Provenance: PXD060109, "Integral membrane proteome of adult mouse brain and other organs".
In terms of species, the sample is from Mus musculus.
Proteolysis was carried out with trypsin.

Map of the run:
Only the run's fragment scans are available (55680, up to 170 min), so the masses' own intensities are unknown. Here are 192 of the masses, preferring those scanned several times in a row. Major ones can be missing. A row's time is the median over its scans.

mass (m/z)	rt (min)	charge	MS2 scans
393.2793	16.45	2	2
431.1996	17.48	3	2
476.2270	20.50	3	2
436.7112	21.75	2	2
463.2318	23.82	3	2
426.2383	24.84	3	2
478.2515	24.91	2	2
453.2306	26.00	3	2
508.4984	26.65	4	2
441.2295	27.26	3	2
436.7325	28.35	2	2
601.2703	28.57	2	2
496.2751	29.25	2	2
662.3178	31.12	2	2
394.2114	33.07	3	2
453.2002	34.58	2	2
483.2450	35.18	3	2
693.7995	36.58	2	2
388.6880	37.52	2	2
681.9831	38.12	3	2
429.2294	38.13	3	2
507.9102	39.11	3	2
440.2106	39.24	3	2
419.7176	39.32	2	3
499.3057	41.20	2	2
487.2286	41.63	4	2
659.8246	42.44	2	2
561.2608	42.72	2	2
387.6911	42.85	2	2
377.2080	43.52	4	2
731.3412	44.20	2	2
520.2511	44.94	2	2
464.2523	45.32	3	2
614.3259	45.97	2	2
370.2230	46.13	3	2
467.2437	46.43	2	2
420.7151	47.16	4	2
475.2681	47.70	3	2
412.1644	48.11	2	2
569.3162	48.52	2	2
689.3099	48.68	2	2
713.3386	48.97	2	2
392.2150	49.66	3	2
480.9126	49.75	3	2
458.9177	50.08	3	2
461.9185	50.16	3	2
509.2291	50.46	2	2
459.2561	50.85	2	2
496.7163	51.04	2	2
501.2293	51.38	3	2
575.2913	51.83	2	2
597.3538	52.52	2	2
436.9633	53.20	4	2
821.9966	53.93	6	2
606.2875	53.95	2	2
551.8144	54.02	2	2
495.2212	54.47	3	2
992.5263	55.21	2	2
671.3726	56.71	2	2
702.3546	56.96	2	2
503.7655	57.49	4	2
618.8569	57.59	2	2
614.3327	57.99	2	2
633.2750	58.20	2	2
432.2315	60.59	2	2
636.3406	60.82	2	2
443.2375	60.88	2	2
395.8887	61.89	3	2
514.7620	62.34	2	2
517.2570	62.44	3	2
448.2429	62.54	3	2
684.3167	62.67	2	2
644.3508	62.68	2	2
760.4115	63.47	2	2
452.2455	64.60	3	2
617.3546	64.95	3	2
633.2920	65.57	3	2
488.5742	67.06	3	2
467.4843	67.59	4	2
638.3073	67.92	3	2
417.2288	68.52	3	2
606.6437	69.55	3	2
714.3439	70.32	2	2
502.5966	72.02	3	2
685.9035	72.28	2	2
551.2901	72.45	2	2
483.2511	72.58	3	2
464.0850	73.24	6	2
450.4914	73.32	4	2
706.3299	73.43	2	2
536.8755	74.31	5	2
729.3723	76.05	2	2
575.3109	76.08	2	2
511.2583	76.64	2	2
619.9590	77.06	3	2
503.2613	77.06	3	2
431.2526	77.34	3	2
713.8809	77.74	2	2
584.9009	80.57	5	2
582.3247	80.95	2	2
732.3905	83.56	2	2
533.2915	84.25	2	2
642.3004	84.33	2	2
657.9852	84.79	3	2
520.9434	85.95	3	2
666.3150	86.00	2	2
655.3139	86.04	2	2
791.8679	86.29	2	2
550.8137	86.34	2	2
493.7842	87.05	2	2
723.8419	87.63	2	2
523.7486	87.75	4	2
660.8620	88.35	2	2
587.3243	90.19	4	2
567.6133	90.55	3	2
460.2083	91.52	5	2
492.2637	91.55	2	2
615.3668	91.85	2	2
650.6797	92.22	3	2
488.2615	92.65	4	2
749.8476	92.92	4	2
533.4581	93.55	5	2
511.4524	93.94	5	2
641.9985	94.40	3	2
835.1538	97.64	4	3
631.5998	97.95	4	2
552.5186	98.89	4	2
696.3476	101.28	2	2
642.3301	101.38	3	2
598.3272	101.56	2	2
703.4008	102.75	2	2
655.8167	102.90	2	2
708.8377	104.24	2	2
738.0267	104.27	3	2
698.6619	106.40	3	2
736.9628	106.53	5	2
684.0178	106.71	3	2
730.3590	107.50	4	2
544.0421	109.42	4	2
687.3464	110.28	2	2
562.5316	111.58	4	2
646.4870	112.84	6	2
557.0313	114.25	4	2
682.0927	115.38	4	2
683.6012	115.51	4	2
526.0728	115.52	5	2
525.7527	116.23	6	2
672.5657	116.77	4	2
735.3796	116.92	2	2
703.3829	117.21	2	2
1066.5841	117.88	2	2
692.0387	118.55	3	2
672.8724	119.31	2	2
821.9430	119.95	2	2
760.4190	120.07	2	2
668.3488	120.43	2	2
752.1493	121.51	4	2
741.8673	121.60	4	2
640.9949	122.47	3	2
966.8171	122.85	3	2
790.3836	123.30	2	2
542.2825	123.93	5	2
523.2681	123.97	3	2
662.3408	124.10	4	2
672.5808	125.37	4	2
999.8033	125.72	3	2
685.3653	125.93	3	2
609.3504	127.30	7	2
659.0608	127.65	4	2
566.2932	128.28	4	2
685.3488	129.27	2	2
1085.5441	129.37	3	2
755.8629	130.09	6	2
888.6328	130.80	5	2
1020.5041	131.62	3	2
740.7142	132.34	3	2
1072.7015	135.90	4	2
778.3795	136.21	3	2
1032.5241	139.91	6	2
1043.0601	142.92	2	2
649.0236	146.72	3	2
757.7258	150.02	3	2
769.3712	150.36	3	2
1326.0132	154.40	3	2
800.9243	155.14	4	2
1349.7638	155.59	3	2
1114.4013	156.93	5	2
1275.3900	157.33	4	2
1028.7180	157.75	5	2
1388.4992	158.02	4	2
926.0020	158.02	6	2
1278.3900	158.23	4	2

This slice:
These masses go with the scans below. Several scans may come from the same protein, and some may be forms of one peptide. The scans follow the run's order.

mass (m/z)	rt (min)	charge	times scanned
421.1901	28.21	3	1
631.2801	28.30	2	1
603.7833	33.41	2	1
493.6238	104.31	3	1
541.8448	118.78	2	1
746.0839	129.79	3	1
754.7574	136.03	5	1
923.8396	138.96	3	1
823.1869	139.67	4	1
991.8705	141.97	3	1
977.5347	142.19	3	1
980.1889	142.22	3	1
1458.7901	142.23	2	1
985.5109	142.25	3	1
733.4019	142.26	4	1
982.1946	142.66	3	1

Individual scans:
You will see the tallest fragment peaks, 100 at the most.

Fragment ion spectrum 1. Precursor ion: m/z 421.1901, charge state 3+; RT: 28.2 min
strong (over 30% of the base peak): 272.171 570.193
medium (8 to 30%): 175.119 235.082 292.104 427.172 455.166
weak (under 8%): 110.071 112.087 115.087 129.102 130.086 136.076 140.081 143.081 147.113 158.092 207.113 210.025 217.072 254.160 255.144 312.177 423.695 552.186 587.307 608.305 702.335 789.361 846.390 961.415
Fragment assignments:
imm H	110.071
imm R-NH3	112.087
a2	115.087
b2	143.081
y1-NH3	158.092
y1	175.119
y2	312.177
y7++	423.695
y4	587.307
y5	702.335
y6	789.361
y7	846.390
y8	961.415
Possible identities: {"AAGTDGSDFQHR": 0.99}
Source protein: Protein jagunal homolog 1 (Jagn1, Q5XKN4)

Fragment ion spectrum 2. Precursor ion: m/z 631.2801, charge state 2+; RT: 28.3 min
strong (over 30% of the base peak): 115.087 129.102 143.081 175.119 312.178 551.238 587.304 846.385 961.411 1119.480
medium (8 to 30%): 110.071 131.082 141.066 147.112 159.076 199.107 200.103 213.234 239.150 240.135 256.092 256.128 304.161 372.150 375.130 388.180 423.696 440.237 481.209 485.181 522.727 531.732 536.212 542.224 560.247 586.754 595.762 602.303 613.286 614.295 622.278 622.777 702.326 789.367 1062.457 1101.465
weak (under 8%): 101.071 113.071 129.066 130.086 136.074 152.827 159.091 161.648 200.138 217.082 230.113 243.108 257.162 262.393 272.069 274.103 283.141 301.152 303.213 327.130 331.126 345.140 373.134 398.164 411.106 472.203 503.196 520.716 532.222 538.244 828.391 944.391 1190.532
Same neutral mass as scan 1, in a different charge state and at about the same time. Recurring here: that scan's y1, y2, y4, y5, y6, y7, y7++ and y8.
Fragment assignments:
imm Q	101.071
imm H	110.071
a2	115.087
internal AG	129.066
internal GT-CO	131.082
internal GT-H2O	141.066
b2	143.081
internal GT	159.076
y1	175.119
b3	200.103
internal TD	217.082
internal AGT	230.113
internal GTD-H2O	256.092
internal GTD	274.103
b4-H2O	283.141
b4	301.152
y2	312.178
internal GTDG	331.126
internal AGTD	345.140
b5-H2O	398.164
y7++	423.696
y3	440.237
y8-H2O++	472.203
y8++	481.209
y9-H2O++	522.727
y9++	531.732
b7-H2O	542.224
y10-H2O++	551.238
y10++	560.247
y11-H2O++	586.754
y4	587.304
y11++	595.762
parent-H2O++	622.278
parent-H2O++ iso1	622.777
y5	702.326
y6	789.367
y7	846.385
y8-NH3	944.391
y8	961.411
y9	1062.457
y10-H2O	1101.465
y10	1119.480
Possible identities: {"AAGTDGSDFQHR": 0.99}
Source protein: Protein jagunal homolog 1 (Jagn1, Q5XKN4)

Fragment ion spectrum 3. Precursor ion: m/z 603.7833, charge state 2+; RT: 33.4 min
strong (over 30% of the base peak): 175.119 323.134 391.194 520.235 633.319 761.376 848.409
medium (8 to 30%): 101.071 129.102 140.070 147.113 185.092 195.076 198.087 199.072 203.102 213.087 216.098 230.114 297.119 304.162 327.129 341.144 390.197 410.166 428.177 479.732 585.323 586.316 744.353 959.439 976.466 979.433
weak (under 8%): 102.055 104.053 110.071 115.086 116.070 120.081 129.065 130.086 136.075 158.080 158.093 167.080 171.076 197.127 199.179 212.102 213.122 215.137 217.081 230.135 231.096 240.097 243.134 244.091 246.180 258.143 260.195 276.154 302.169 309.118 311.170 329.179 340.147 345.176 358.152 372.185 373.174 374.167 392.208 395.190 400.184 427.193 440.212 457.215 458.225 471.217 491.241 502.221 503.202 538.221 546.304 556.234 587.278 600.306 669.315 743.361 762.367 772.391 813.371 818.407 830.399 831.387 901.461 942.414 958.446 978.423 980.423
Fragment assignments:
imm Q	101.071
a1	102.055
y1-NH3	158.093
y1	175.119
internal QS-H2O	198.087
internal ES-H2O	199.072
a2	203.102
internal TQ-H2O	212.102
b2-H2O	213.087
internal LE-CO	215.137
internal QS	216.098
internal ES	217.081
internal TQ	230.114
b2	231.096
internal LE	243.134
y2	304.162
internal SQL-H2O	311.170
internal SQL	329.179
b3-H2O	341.144
y6-H2O++	372.185
y3-NH3	374.167
y3	391.194
b4-H2O	428.177
internal SQLE	458.225
y8-H2O++	479.732
y4-H2O	502.221
y4	520.235
b5-H2O	556.234
y5	633.319
b6-H2O	669.315
y6-H2O	743.361
y6-NH3	744.353
y6	761.376
y7-H2O	830.399
y7-NH3	831.387
y7	848.409
y8-NH3	959.439
y8	976.466
Possible identities: {"ETQSQLESER": 0.99}
Source protein: Desmoplakin (Dsp, E9Q557)

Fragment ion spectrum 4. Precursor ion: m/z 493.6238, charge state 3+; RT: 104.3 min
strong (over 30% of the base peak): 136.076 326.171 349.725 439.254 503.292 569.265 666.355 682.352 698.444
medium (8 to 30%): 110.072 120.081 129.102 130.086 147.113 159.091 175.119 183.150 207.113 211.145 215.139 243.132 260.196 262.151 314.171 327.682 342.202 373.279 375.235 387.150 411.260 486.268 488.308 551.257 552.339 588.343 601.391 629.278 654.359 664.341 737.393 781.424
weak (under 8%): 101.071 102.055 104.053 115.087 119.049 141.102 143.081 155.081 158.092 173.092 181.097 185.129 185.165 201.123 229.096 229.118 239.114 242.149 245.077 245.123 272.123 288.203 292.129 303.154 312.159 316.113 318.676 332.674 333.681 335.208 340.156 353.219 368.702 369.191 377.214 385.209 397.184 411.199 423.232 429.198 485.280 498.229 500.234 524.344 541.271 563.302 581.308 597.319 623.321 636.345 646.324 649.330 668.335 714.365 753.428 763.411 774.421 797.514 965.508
Fragment assignments:
imm H	110.072
y1-H2O	129.102
y1-NH3	130.086
y1	147.113
y2	260.196
internal PLD	326.171
b7-H2O++	332.674
internal LDL	342.202
y6++	349.725
a4	369.191
y3	373.279
b4	397.184
internal THTA	411.199
internal HTAL	423.232
internal PLDL	439.254
y4	488.308
b5	498.229
a6	541.271
b6-H2O	551.257
internal PLDLI	552.339
b6	569.265
y5	601.391
a7	654.359
b7-H2O	664.341
b7	682.352
y6	698.444
a8	753.428
b8-H2O	763.411
b8	781.424
y7	797.514
Possible identities: {"GTTHTALVPLDLIK": 0.99}
Source protein: a variant or close relative of Solute carrier family 25 member 3 (Slc25a3, Q8VEM8)

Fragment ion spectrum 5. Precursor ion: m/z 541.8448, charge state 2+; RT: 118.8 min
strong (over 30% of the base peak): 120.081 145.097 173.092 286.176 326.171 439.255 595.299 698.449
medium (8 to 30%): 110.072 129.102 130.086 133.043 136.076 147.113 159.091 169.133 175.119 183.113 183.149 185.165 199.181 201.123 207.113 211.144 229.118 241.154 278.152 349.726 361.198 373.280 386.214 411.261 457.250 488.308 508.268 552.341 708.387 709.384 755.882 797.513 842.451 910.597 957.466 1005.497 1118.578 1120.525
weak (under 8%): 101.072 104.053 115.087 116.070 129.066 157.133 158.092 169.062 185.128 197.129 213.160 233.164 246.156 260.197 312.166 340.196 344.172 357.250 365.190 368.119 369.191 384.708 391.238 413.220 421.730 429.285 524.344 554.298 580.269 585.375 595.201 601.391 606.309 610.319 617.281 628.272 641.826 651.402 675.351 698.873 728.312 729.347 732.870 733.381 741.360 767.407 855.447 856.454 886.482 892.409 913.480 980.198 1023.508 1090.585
Relative to scan 4, this peptide measures about 396.17 Da lighter. Recurring here: that scan's y1, y2, y3, y4, y5, y6, y6++ and y7. Shifted by that mass: scan 4's b6 to 173.092 (b2 here), b7 to 286.176 (b3 here).
Fragment assignments:
y1-H2O	129.102
y1-NH3	130.086
a2	145.097
y1	147.113
b2	173.092
y2	260.197
b3	286.176
internal PLD	326.171
y6++	349.726
y3	373.280
internal PLDL	439.255
y4	488.308
internal PLDLI	552.341
y5	601.391
y6	698.449
y7	797.513
y8	910.597
Possible identities: {"TALVPLDLIK": 0.99}
Source protein: a variant or close relative of Solute carrier family 25 member 3 (Slc25a3, Q8VEM8)

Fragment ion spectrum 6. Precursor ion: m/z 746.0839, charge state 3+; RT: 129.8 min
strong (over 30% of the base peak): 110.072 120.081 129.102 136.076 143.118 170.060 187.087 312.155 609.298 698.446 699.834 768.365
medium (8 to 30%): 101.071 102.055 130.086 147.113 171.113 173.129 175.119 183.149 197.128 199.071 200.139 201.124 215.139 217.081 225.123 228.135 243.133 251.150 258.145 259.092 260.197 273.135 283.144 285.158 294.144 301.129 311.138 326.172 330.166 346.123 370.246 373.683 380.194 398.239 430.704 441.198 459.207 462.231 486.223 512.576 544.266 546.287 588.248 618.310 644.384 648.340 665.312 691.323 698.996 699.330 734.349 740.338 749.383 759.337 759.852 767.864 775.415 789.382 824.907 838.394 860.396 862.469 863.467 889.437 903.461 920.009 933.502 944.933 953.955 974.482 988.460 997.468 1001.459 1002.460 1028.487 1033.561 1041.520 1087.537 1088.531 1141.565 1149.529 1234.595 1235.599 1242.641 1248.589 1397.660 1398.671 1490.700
Relative to scan 4, this peptide measures about 757.38 Da heavier. Shared peaks include that scan's y1, y2 and y6.
Fragment assignments:
imm H	110.072
y1-H2O	129.102
y1-NH3	130.086
a2	143.118
y1	147.113
b2	171.113
a3	200.139
b3	228.135
y2	260.197
b4	285.158
a5	370.246
b5	398.239
y6	698.446
y16++	863.467
y17++	920.009
y20++	1033.561
Possible identities: {"GLGGIISC[Carbamidomethyl]GTTHTALVPLDLIK": 0.90}
Source protein: a variant or close relative of Solute carrier family 25 member 3 (Slc25a3, Q8VEM8)

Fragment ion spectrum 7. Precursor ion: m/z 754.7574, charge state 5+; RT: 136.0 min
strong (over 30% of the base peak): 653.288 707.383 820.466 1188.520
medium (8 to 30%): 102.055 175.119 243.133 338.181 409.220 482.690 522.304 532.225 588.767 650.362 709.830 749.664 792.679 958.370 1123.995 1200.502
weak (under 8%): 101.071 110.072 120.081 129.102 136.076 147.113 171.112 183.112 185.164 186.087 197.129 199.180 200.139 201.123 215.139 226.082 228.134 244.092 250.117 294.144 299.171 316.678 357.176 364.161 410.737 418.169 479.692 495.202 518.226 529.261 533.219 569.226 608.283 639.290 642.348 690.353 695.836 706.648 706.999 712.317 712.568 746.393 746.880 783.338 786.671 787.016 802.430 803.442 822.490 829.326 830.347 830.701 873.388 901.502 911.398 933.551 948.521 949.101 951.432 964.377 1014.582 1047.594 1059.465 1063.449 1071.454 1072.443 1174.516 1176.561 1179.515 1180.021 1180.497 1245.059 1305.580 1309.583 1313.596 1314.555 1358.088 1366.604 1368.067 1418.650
Fragment assignments: -
Possible identities: no peptide assigned

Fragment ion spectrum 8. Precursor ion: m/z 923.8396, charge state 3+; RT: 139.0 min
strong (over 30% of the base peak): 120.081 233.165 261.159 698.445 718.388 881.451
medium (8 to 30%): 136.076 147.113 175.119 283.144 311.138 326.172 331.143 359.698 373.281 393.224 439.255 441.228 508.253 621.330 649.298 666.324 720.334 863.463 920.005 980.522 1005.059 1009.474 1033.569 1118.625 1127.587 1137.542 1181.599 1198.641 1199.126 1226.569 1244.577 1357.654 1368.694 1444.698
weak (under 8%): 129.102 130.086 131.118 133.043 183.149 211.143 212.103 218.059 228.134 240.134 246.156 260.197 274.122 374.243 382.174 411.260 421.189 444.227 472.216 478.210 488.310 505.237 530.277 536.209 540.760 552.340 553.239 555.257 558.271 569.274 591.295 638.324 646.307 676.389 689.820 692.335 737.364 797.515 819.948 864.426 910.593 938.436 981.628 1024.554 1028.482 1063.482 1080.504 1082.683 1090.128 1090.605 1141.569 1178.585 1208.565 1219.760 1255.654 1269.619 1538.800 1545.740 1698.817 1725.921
Relative to scan 6, the neutral mass is about 533.27 Da heavier. The peaks in common include that scan's y1, y2, y6, y16++, y17++ and y20++.
Fragment assignments:
imm F	120.081
y1-H2O	129.102
y1-NH3	130.086
imm C(cam)	133.043
y1	147.113
internal GLG	228.134
a2	233.165
y2	260.197
b2	261.159
internal PLD	326.172
internal LC[Carbamidomethyl]G	331.143
y3	373.281
b3	374.243
internal PLDL	439.255
internal LLC[Carbamidomethyl]G	444.227
y4	488.310
internal PLDLI	552.340
b5	591.295
y6	698.445
y7	797.515
y15++	819.948
y16++	863.463
y8	910.593
y17++	920.005
y9	981.628
y19++	1005.059
y20-H2O++	1024.554
y20++	1033.569
y10	1082.683
y22++	1118.625
y23++	1198.641
b23++	1199.126
b24++	1255.654
y16	1725.921
Possible identities: {"FLLC[Carbamidomethyl]GLGGIISC[Carbamidomethyl]GTTHTALVPLDLIK": 0.99}
Source protein: a variant or close relative of Solute carrier family 25 member 3 (Slc25a3, Q8VEM8)

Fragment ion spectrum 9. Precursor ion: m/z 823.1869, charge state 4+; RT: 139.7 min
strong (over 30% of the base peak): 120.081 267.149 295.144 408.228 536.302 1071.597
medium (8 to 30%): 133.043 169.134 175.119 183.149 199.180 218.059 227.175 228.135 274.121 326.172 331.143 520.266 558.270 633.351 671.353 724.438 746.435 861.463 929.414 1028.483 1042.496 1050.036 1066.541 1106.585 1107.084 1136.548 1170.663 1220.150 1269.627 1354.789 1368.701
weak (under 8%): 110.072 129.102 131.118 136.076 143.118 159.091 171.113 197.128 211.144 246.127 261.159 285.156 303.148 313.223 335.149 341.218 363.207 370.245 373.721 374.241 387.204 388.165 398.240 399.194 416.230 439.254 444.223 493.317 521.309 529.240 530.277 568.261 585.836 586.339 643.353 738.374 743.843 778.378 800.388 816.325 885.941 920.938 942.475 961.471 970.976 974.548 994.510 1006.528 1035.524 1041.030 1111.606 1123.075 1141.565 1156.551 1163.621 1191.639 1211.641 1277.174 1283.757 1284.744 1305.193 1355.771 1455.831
Fragment assignments:
imm H	110.072
imm F	120.081
imm C(cam)	133.043
internal GL-CO	143.118
internal VP-CO	169.134
internal GL	171.113
y1	175.119
internal PL-CO	183.149
internal VP	197.128
internal LL-CO	199.180
internal PL	211.144
internal C[Carbamidomethyl]G	218.059
internal LL	227.175
internal GLG	228.135
internal LC[Carbamidomethyl]-CO	246.127
internal FL	261.159
a2	267.149
internal LC[Carbamidomethyl]	274.121
internal GLGG	285.156
b2	295.144
internal PLD	326.172
internal LC[Carbamidomethyl]G	331.143
y2	335.149
internal LGGI	341.218
y5++	373.721
internal FLL	374.241
internal LLC[Carbamidomethyl]	387.204
internal C[Carbamidomethyl]GLG	388.165
b3	408.228
internal PLDL	439.254
a4	493.317
y3	520.266
b4	521.309
y8++	536.302
y9++	585.836
y9++ iso1	586.339
y4	633.351
y17+++	671.353
b6	738.374
y5	746.435
y6	861.463
y7	974.548
y17++	1006.528
y18-H2O++	1041.030
y18++	1050.036
y8	1071.597
y19++	1106.585
y19++ iso1	1107.084
y9	1170.663
y22-NH3++	1211.641
y22++	1220.150
y10	1283.757
y24++	1305.193
y11	1354.789
y12	1455.831
Possible identities: {"FFLLC[Carbamidomethyl]GLGGIISC[Carbamidomethyl]GTTHTALVPLDLIK[Carbamidomethyl]C[Carbamidomethyl]R": 0.90}
Source protein: a variant or close relative of Solute carrier family 25 member 3 (Slc25a3, Q8VEM8)

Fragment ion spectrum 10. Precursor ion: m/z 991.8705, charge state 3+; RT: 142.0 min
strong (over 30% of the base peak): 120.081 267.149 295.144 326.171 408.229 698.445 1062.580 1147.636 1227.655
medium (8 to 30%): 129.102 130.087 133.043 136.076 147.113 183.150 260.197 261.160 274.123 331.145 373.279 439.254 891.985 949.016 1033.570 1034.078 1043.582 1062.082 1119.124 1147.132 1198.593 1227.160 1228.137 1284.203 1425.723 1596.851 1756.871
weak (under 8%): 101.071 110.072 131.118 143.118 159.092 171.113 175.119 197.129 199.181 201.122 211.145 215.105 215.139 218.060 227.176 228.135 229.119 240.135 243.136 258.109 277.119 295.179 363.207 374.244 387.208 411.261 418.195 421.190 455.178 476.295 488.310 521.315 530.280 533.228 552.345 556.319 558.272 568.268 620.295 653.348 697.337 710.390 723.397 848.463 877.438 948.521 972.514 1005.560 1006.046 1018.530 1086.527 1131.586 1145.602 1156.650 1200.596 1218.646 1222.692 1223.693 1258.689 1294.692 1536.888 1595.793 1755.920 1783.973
Relative to scan 8, the neutral mass is about 204.09 Da heavier. Shared peaks include that scan's y1, y2, y3, y4 and y6.
Fragment assignments:
imm H	110.072
imm F	120.081
y1-H2O	129.102
y1-NH3	130.087
imm C(cam)	133.043
y1	147.113
internal GLG	228.135
y2	260.197
a2	267.149
b2	295.144
internal PLD	326.171
internal LC[Carbamidomethyl]G	331.145
y3	373.279
internal FLL	374.244
internal LLC[Carbamidomethyl]	387.208
b3	408.229
internal PLDL	439.254
y4	488.310
b4	521.315
y6	698.445
y15++	848.463
y16++	891.985
y17++	948.521
y19++	1033.570
y19++ iso1	1034.078
y20++	1062.082
y20++ iso1	1062.580
y22++	1147.132
y22++ iso1	1147.636
y23-NH3++	1218.646
y23++	1227.160
Possible identities: {"FFLLC[Carbamidomethyl]GLGGIISC[Carbamidomethyl]GTTH[Carbamidomethyl]TALVPLDLIK": 0.65}
Source protein: a variant or close relative of Solute carrier family 25 member 3 (Slc25a3, Q8VEM8), if the peptide is right

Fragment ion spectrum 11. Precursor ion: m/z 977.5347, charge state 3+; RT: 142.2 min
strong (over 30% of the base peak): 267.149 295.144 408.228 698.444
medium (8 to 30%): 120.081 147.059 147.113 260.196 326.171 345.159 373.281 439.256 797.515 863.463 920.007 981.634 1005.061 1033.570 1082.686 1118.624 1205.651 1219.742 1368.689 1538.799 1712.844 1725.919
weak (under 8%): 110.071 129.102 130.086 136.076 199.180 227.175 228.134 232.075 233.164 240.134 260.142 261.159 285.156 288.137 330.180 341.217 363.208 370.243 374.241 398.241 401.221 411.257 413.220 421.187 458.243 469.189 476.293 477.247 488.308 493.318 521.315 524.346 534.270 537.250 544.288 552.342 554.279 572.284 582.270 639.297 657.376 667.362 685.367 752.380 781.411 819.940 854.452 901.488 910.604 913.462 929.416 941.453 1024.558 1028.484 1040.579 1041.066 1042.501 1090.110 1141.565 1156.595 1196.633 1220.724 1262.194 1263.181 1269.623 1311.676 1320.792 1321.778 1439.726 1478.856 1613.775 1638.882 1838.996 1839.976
Fragment assignments: -
Possible identities: no confident match

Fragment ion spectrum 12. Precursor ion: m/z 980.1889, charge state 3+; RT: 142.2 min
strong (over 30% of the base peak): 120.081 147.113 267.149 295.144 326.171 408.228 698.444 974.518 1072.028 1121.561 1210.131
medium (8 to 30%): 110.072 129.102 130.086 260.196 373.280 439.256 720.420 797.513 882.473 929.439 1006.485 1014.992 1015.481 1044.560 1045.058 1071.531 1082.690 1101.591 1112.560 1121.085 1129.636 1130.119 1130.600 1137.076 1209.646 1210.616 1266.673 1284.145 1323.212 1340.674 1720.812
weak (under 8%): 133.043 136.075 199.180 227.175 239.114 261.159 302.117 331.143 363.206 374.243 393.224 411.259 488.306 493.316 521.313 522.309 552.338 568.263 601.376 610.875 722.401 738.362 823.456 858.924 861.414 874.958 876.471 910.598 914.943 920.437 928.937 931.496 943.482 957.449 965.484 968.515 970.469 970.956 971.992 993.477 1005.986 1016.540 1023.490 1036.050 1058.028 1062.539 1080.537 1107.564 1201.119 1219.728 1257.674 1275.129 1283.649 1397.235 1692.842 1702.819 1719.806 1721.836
Fragment assignments: -
Possible identities: no peptide assigned

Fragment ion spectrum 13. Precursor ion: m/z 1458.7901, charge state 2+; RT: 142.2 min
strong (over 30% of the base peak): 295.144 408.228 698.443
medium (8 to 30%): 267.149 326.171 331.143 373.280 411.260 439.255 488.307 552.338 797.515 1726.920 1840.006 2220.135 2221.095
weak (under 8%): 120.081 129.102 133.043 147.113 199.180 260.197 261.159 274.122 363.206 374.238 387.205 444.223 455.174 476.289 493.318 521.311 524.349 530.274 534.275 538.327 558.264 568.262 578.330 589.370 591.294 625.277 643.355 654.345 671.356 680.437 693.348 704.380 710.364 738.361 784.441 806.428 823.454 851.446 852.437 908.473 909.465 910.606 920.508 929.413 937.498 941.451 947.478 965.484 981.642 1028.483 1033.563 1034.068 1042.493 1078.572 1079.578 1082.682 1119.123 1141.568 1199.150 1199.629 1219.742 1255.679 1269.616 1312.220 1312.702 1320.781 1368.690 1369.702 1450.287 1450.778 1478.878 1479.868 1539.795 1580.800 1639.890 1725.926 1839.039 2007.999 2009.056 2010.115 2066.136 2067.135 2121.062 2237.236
Compared with scan 8, this peptide measures about 147.07 Da heavier. Shared peaks include scan 8's y4, y6, y7, y8, y9, y10, y16 and y20++. Moved by the same mass: scan 8's b2 to 408.228 (b3 here), b3 to 521.311 (b4 here), b5 to 738.361 (b6 here).
Fragment assignments:
imm F	120.081
y1-H2O	129.102
imm C(cam)	133.043
y1	147.113
y2	260.197
internal FL	261.159
a2	267.149
internal LC[Carbamidomethyl]	274.122
b2	295.144
internal PLD	326.171
internal LC[Carbamidomethyl]G	331.143
y3	373.280
internal LLC[Carbamidomethyl]	387.205
b3	408.228
internal PLDL	439.255
y4	488.307
a4	493.318
b4	521.311
internal FLLC[Carbamidomethyl]	534.275
internal PLDLI	552.338
y6-H2O	680.437
y6	698.443
a6	710.364
b6	738.361
y7	797.515
a7	823.454
b7	851.446
b8	908.473
y8	910.606
a9	937.498
b9-H2O	947.478
b9	965.484
y9	981.642
y20++	1033.563
y20++ iso1	1034.068
b10	1078.572
b10 iso1	1079.578
y10	1082.682
y11	1219.742
y12	1320.781
parent-NH3++	1450.287
parent-NH3++ iso1	1450.778
y14	1478.878
y16	1725.926
y16 iso1	1726.920
y20	2066.136
y20 iso1	2067.135
Possible identities: {"FFLLC[Carbamidomethyl]GLGGIISC[Carbamidomethyl]GTTHTALVPLDLIK": 0.99}
Source protein: a variant or close relative of Solute carrier family 25 member 3 (Slc25a3, Q8VEM8)

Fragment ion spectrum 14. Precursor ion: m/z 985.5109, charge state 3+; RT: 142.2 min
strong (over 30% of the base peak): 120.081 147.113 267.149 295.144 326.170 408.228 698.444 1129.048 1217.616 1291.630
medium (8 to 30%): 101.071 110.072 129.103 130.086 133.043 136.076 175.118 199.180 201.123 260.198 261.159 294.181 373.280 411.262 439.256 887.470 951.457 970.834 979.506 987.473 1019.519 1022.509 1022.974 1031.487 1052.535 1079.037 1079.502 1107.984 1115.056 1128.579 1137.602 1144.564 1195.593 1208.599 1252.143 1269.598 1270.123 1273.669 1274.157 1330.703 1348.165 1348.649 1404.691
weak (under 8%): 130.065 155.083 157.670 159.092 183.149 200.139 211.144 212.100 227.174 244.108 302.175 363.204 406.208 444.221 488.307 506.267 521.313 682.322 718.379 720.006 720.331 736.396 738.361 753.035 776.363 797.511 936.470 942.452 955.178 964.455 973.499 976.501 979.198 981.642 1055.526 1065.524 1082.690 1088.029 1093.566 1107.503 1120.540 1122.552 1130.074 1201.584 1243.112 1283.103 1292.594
Fragment assignments: -
Possible identities: no confident match

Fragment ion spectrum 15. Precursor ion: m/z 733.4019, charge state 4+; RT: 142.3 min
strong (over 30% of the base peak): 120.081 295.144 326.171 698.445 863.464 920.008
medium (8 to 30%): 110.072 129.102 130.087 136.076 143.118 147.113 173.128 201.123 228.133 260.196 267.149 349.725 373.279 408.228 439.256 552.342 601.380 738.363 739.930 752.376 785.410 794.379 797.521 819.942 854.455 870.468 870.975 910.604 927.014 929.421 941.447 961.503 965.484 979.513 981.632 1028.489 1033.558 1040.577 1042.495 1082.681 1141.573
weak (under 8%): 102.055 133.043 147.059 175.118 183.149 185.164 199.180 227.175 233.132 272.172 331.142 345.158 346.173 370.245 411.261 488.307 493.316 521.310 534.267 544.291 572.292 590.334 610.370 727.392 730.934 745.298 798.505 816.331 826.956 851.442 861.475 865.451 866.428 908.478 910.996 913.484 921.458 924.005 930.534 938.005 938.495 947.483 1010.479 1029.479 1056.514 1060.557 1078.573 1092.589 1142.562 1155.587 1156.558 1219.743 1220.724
Against scan 13, this peptide measures about 14.01 Da heavier. Shared peaks include that scan's y4, y6, y7, y8, y9, y10, y11 and y20++. Moved by the same mass: scan 13's b6 to 752.376, b7 to 865.451, b9 to 979.513, b10 to 1092.589.
Fragment assignments:
imm H	110.072
imm F	120.081
y1-H2O	129.102
y1-NH3	130.087
imm C(cam)	133.043
y1	147.113
internal IS-CO	173.128
internal LL-CO	199.180
internal IS	201.123
internal LL	227.175
internal GLG	228.133
y2	260.196
a2	267.149
b2	295.144
internal PLD	326.171
internal LC[Propionamide]G	345.158
y6++	349.725
y3	373.279
b3	408.228
internal PLDL	439.256
y4	488.307
a4	493.316
b4	521.310
internal PLDLI	552.342
y11++	610.370
y6	698.445
y14-H2O++	730.934
y14++	739.930
b6	752.376
y7	797.521
y15++	819.942
y16-H2O++	854.455
y16++	863.464
b7	865.451
y8	910.604
y17-H2O++	910.996
y17++	920.008
b9-H2O	961.503
b9	979.513
y9	981.632
y20++	1033.558
y10	1082.681
b10	1092.589
y11	1219.743
Possible identities: {"FFLLC[Propionamide]GLGGIISC[Carbamidomethyl]GTTHTALVPLDLIK": 0.70}
Source protein: a variant or close relative of Solute carrier family 25 member 3 (Slc25a3, Q8VEM8), if the peptide is right

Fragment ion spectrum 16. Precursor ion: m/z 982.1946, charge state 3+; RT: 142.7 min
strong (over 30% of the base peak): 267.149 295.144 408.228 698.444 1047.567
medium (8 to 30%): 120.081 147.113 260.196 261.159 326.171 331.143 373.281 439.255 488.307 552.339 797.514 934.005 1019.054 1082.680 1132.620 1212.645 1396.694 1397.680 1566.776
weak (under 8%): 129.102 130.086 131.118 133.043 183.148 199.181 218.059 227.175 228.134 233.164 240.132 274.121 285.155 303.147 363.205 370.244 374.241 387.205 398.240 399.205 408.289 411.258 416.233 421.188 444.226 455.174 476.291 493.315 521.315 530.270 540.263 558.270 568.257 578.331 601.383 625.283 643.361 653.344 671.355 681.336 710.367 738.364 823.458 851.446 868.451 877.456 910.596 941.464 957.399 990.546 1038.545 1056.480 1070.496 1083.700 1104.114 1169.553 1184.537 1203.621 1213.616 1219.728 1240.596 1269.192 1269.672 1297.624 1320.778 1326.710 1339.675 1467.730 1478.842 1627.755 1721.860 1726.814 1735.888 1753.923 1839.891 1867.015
Compared with scan 13, this peptide measures about 28.00 Da heavier. The peaks in common include scan 13's y3, y4, y6, y7, y8, y10, y11 and y12. Shifted by that mass, divided by the ion's charge: scan 13's y16 to 1753.923, y20++ to 1047.567.
Fragment assignments:
imm F	120.081
y1-H2O	129.102
y1-NH3	130.086
imm C(cam)	133.043
y1	147.113
internal LL-CO	199.181
internal C[Carbamidomethyl]G	218.059
internal LL	227.175
internal GLG	228.134
internal FL-CO	233.164
y2	260.196
internal FL	261.159
a2	267.149
internal LC[Carbamidomethyl]	274.121
internal GLGG	285.155
b2	295.144
internal PLD	326.171
internal LC[Carbamidomethyl]G	331.143
y3	373.281
internal FLL	374.241
internal LLC[Carbamidomethyl]	387.205
b3	408.228
internal PLDL	439.255
internal LLC[Carbamidomethyl]G	444.226
y4	488.307
a4	493.315
b4	521.315
internal PLDLI	552.339
y5	601.383
a5	653.344
b5	681.336
y6	698.444
a6	710.367
b6	738.364
y7	797.514
a7	823.458
b7	851.446
y16-H2O++	868.451
y16++	877.456
y8	910.596
y17++	934.005
y18++	990.546
y19++	1019.054
y20-H2O++	1038.545
y20++	1047.567
y10	1082.680
y21++	1104.114
y22++	1132.620
y23-H2O++	1203.621
y23++	1212.645
y11	1219.728
y24++	1269.192
y12	1320.778
y14	1478.842
y16-H2O	1735.888
y16	1753.923
y17	1867.015
Possible identities: {"FFLLC[Carbamidomethyl]GLGGIIS[Formyl]C[Carbamidomethyl]GTTHTALVPLDLIK": 0.85, "FFLLC[Carbamidomethyl]GLGGIISC[Carbamidomethyl]GT[Formyl]THTALVPLDLIK": 0.05}
Source protein: a variant or close relative of Solute carrier family 25 member 3 (Slc25a3, Q8VEM8)

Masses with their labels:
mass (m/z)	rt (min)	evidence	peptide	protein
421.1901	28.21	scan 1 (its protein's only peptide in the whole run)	AAGTDGSDFQHR	Jagn1 (rests on one peptide)
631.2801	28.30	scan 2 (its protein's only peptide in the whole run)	AAGTDGSDFQHR	Jagn1 (rests on one peptide)
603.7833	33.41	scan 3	ETQSQLESER	Dsp
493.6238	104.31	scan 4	GTTHTALVPLDLIK	a variant or close relative of Slc25a3
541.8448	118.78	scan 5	TALVPLDLIK	a variant or close relative of Slc25a3
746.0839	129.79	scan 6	GLGGIISC[Carbamidomethyl]GTTHTALVPLDLIK	a variant or close relative of Slc25a3
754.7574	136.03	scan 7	unlabelled	-
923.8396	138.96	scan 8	FLLC[Carbamidomethyl]GLGGIISC[Carbamidomethyl]GTTHTALVPLDLIK	a variant or close relative of Slc25a3
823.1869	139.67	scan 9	FFLLC[Carbamidomethyl]GLGGIISC[Carbamidomethyl]GTTHTALVPLDLIK[Carbamidomethyl]C[Carbamidomethyl]R	a variant or close relative of Slc25a3
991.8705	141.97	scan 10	FFLLC[Carbamidomethyl]GLGGIISC[Carbamidomethyl]GTTH[Carbamidomethyl]TALVPLDLIK (uncertain)	a variant or close relative of Slc25a3, if the peptide is right
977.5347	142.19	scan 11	unlabelled	-
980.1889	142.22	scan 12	unlabelled	-
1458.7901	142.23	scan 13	FFLLC[Carbamidomethyl]GLGGIISC[Carbamidomethyl]GTTHTALVPLDLIK	a variant or close relative of Slc25a3
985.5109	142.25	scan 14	unlabelled	-
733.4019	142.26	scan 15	FFLLC[Propionamide]GLGGIISC[Carbamidomethyl]GTTHTALVPLDLIK (uncertain)	a variant or close relative of Slc25a3, if the peptide is right
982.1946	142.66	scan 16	FFLLC[Carbamidomethyl]GLGGIIS[Formyl]C[Carbamidomethyl]GTTHTALVPLDLIK (site uncertain)	a variant or close relative of Slc25a3

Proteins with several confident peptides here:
- Scans 4, 5, 6, 8, 9, 13 and 16: 6 peptides of Solute carrier family 25 member 3 (Slc25a3, Q8VEM8) or of its close relatives. Scans 10 and 15 may belong here too.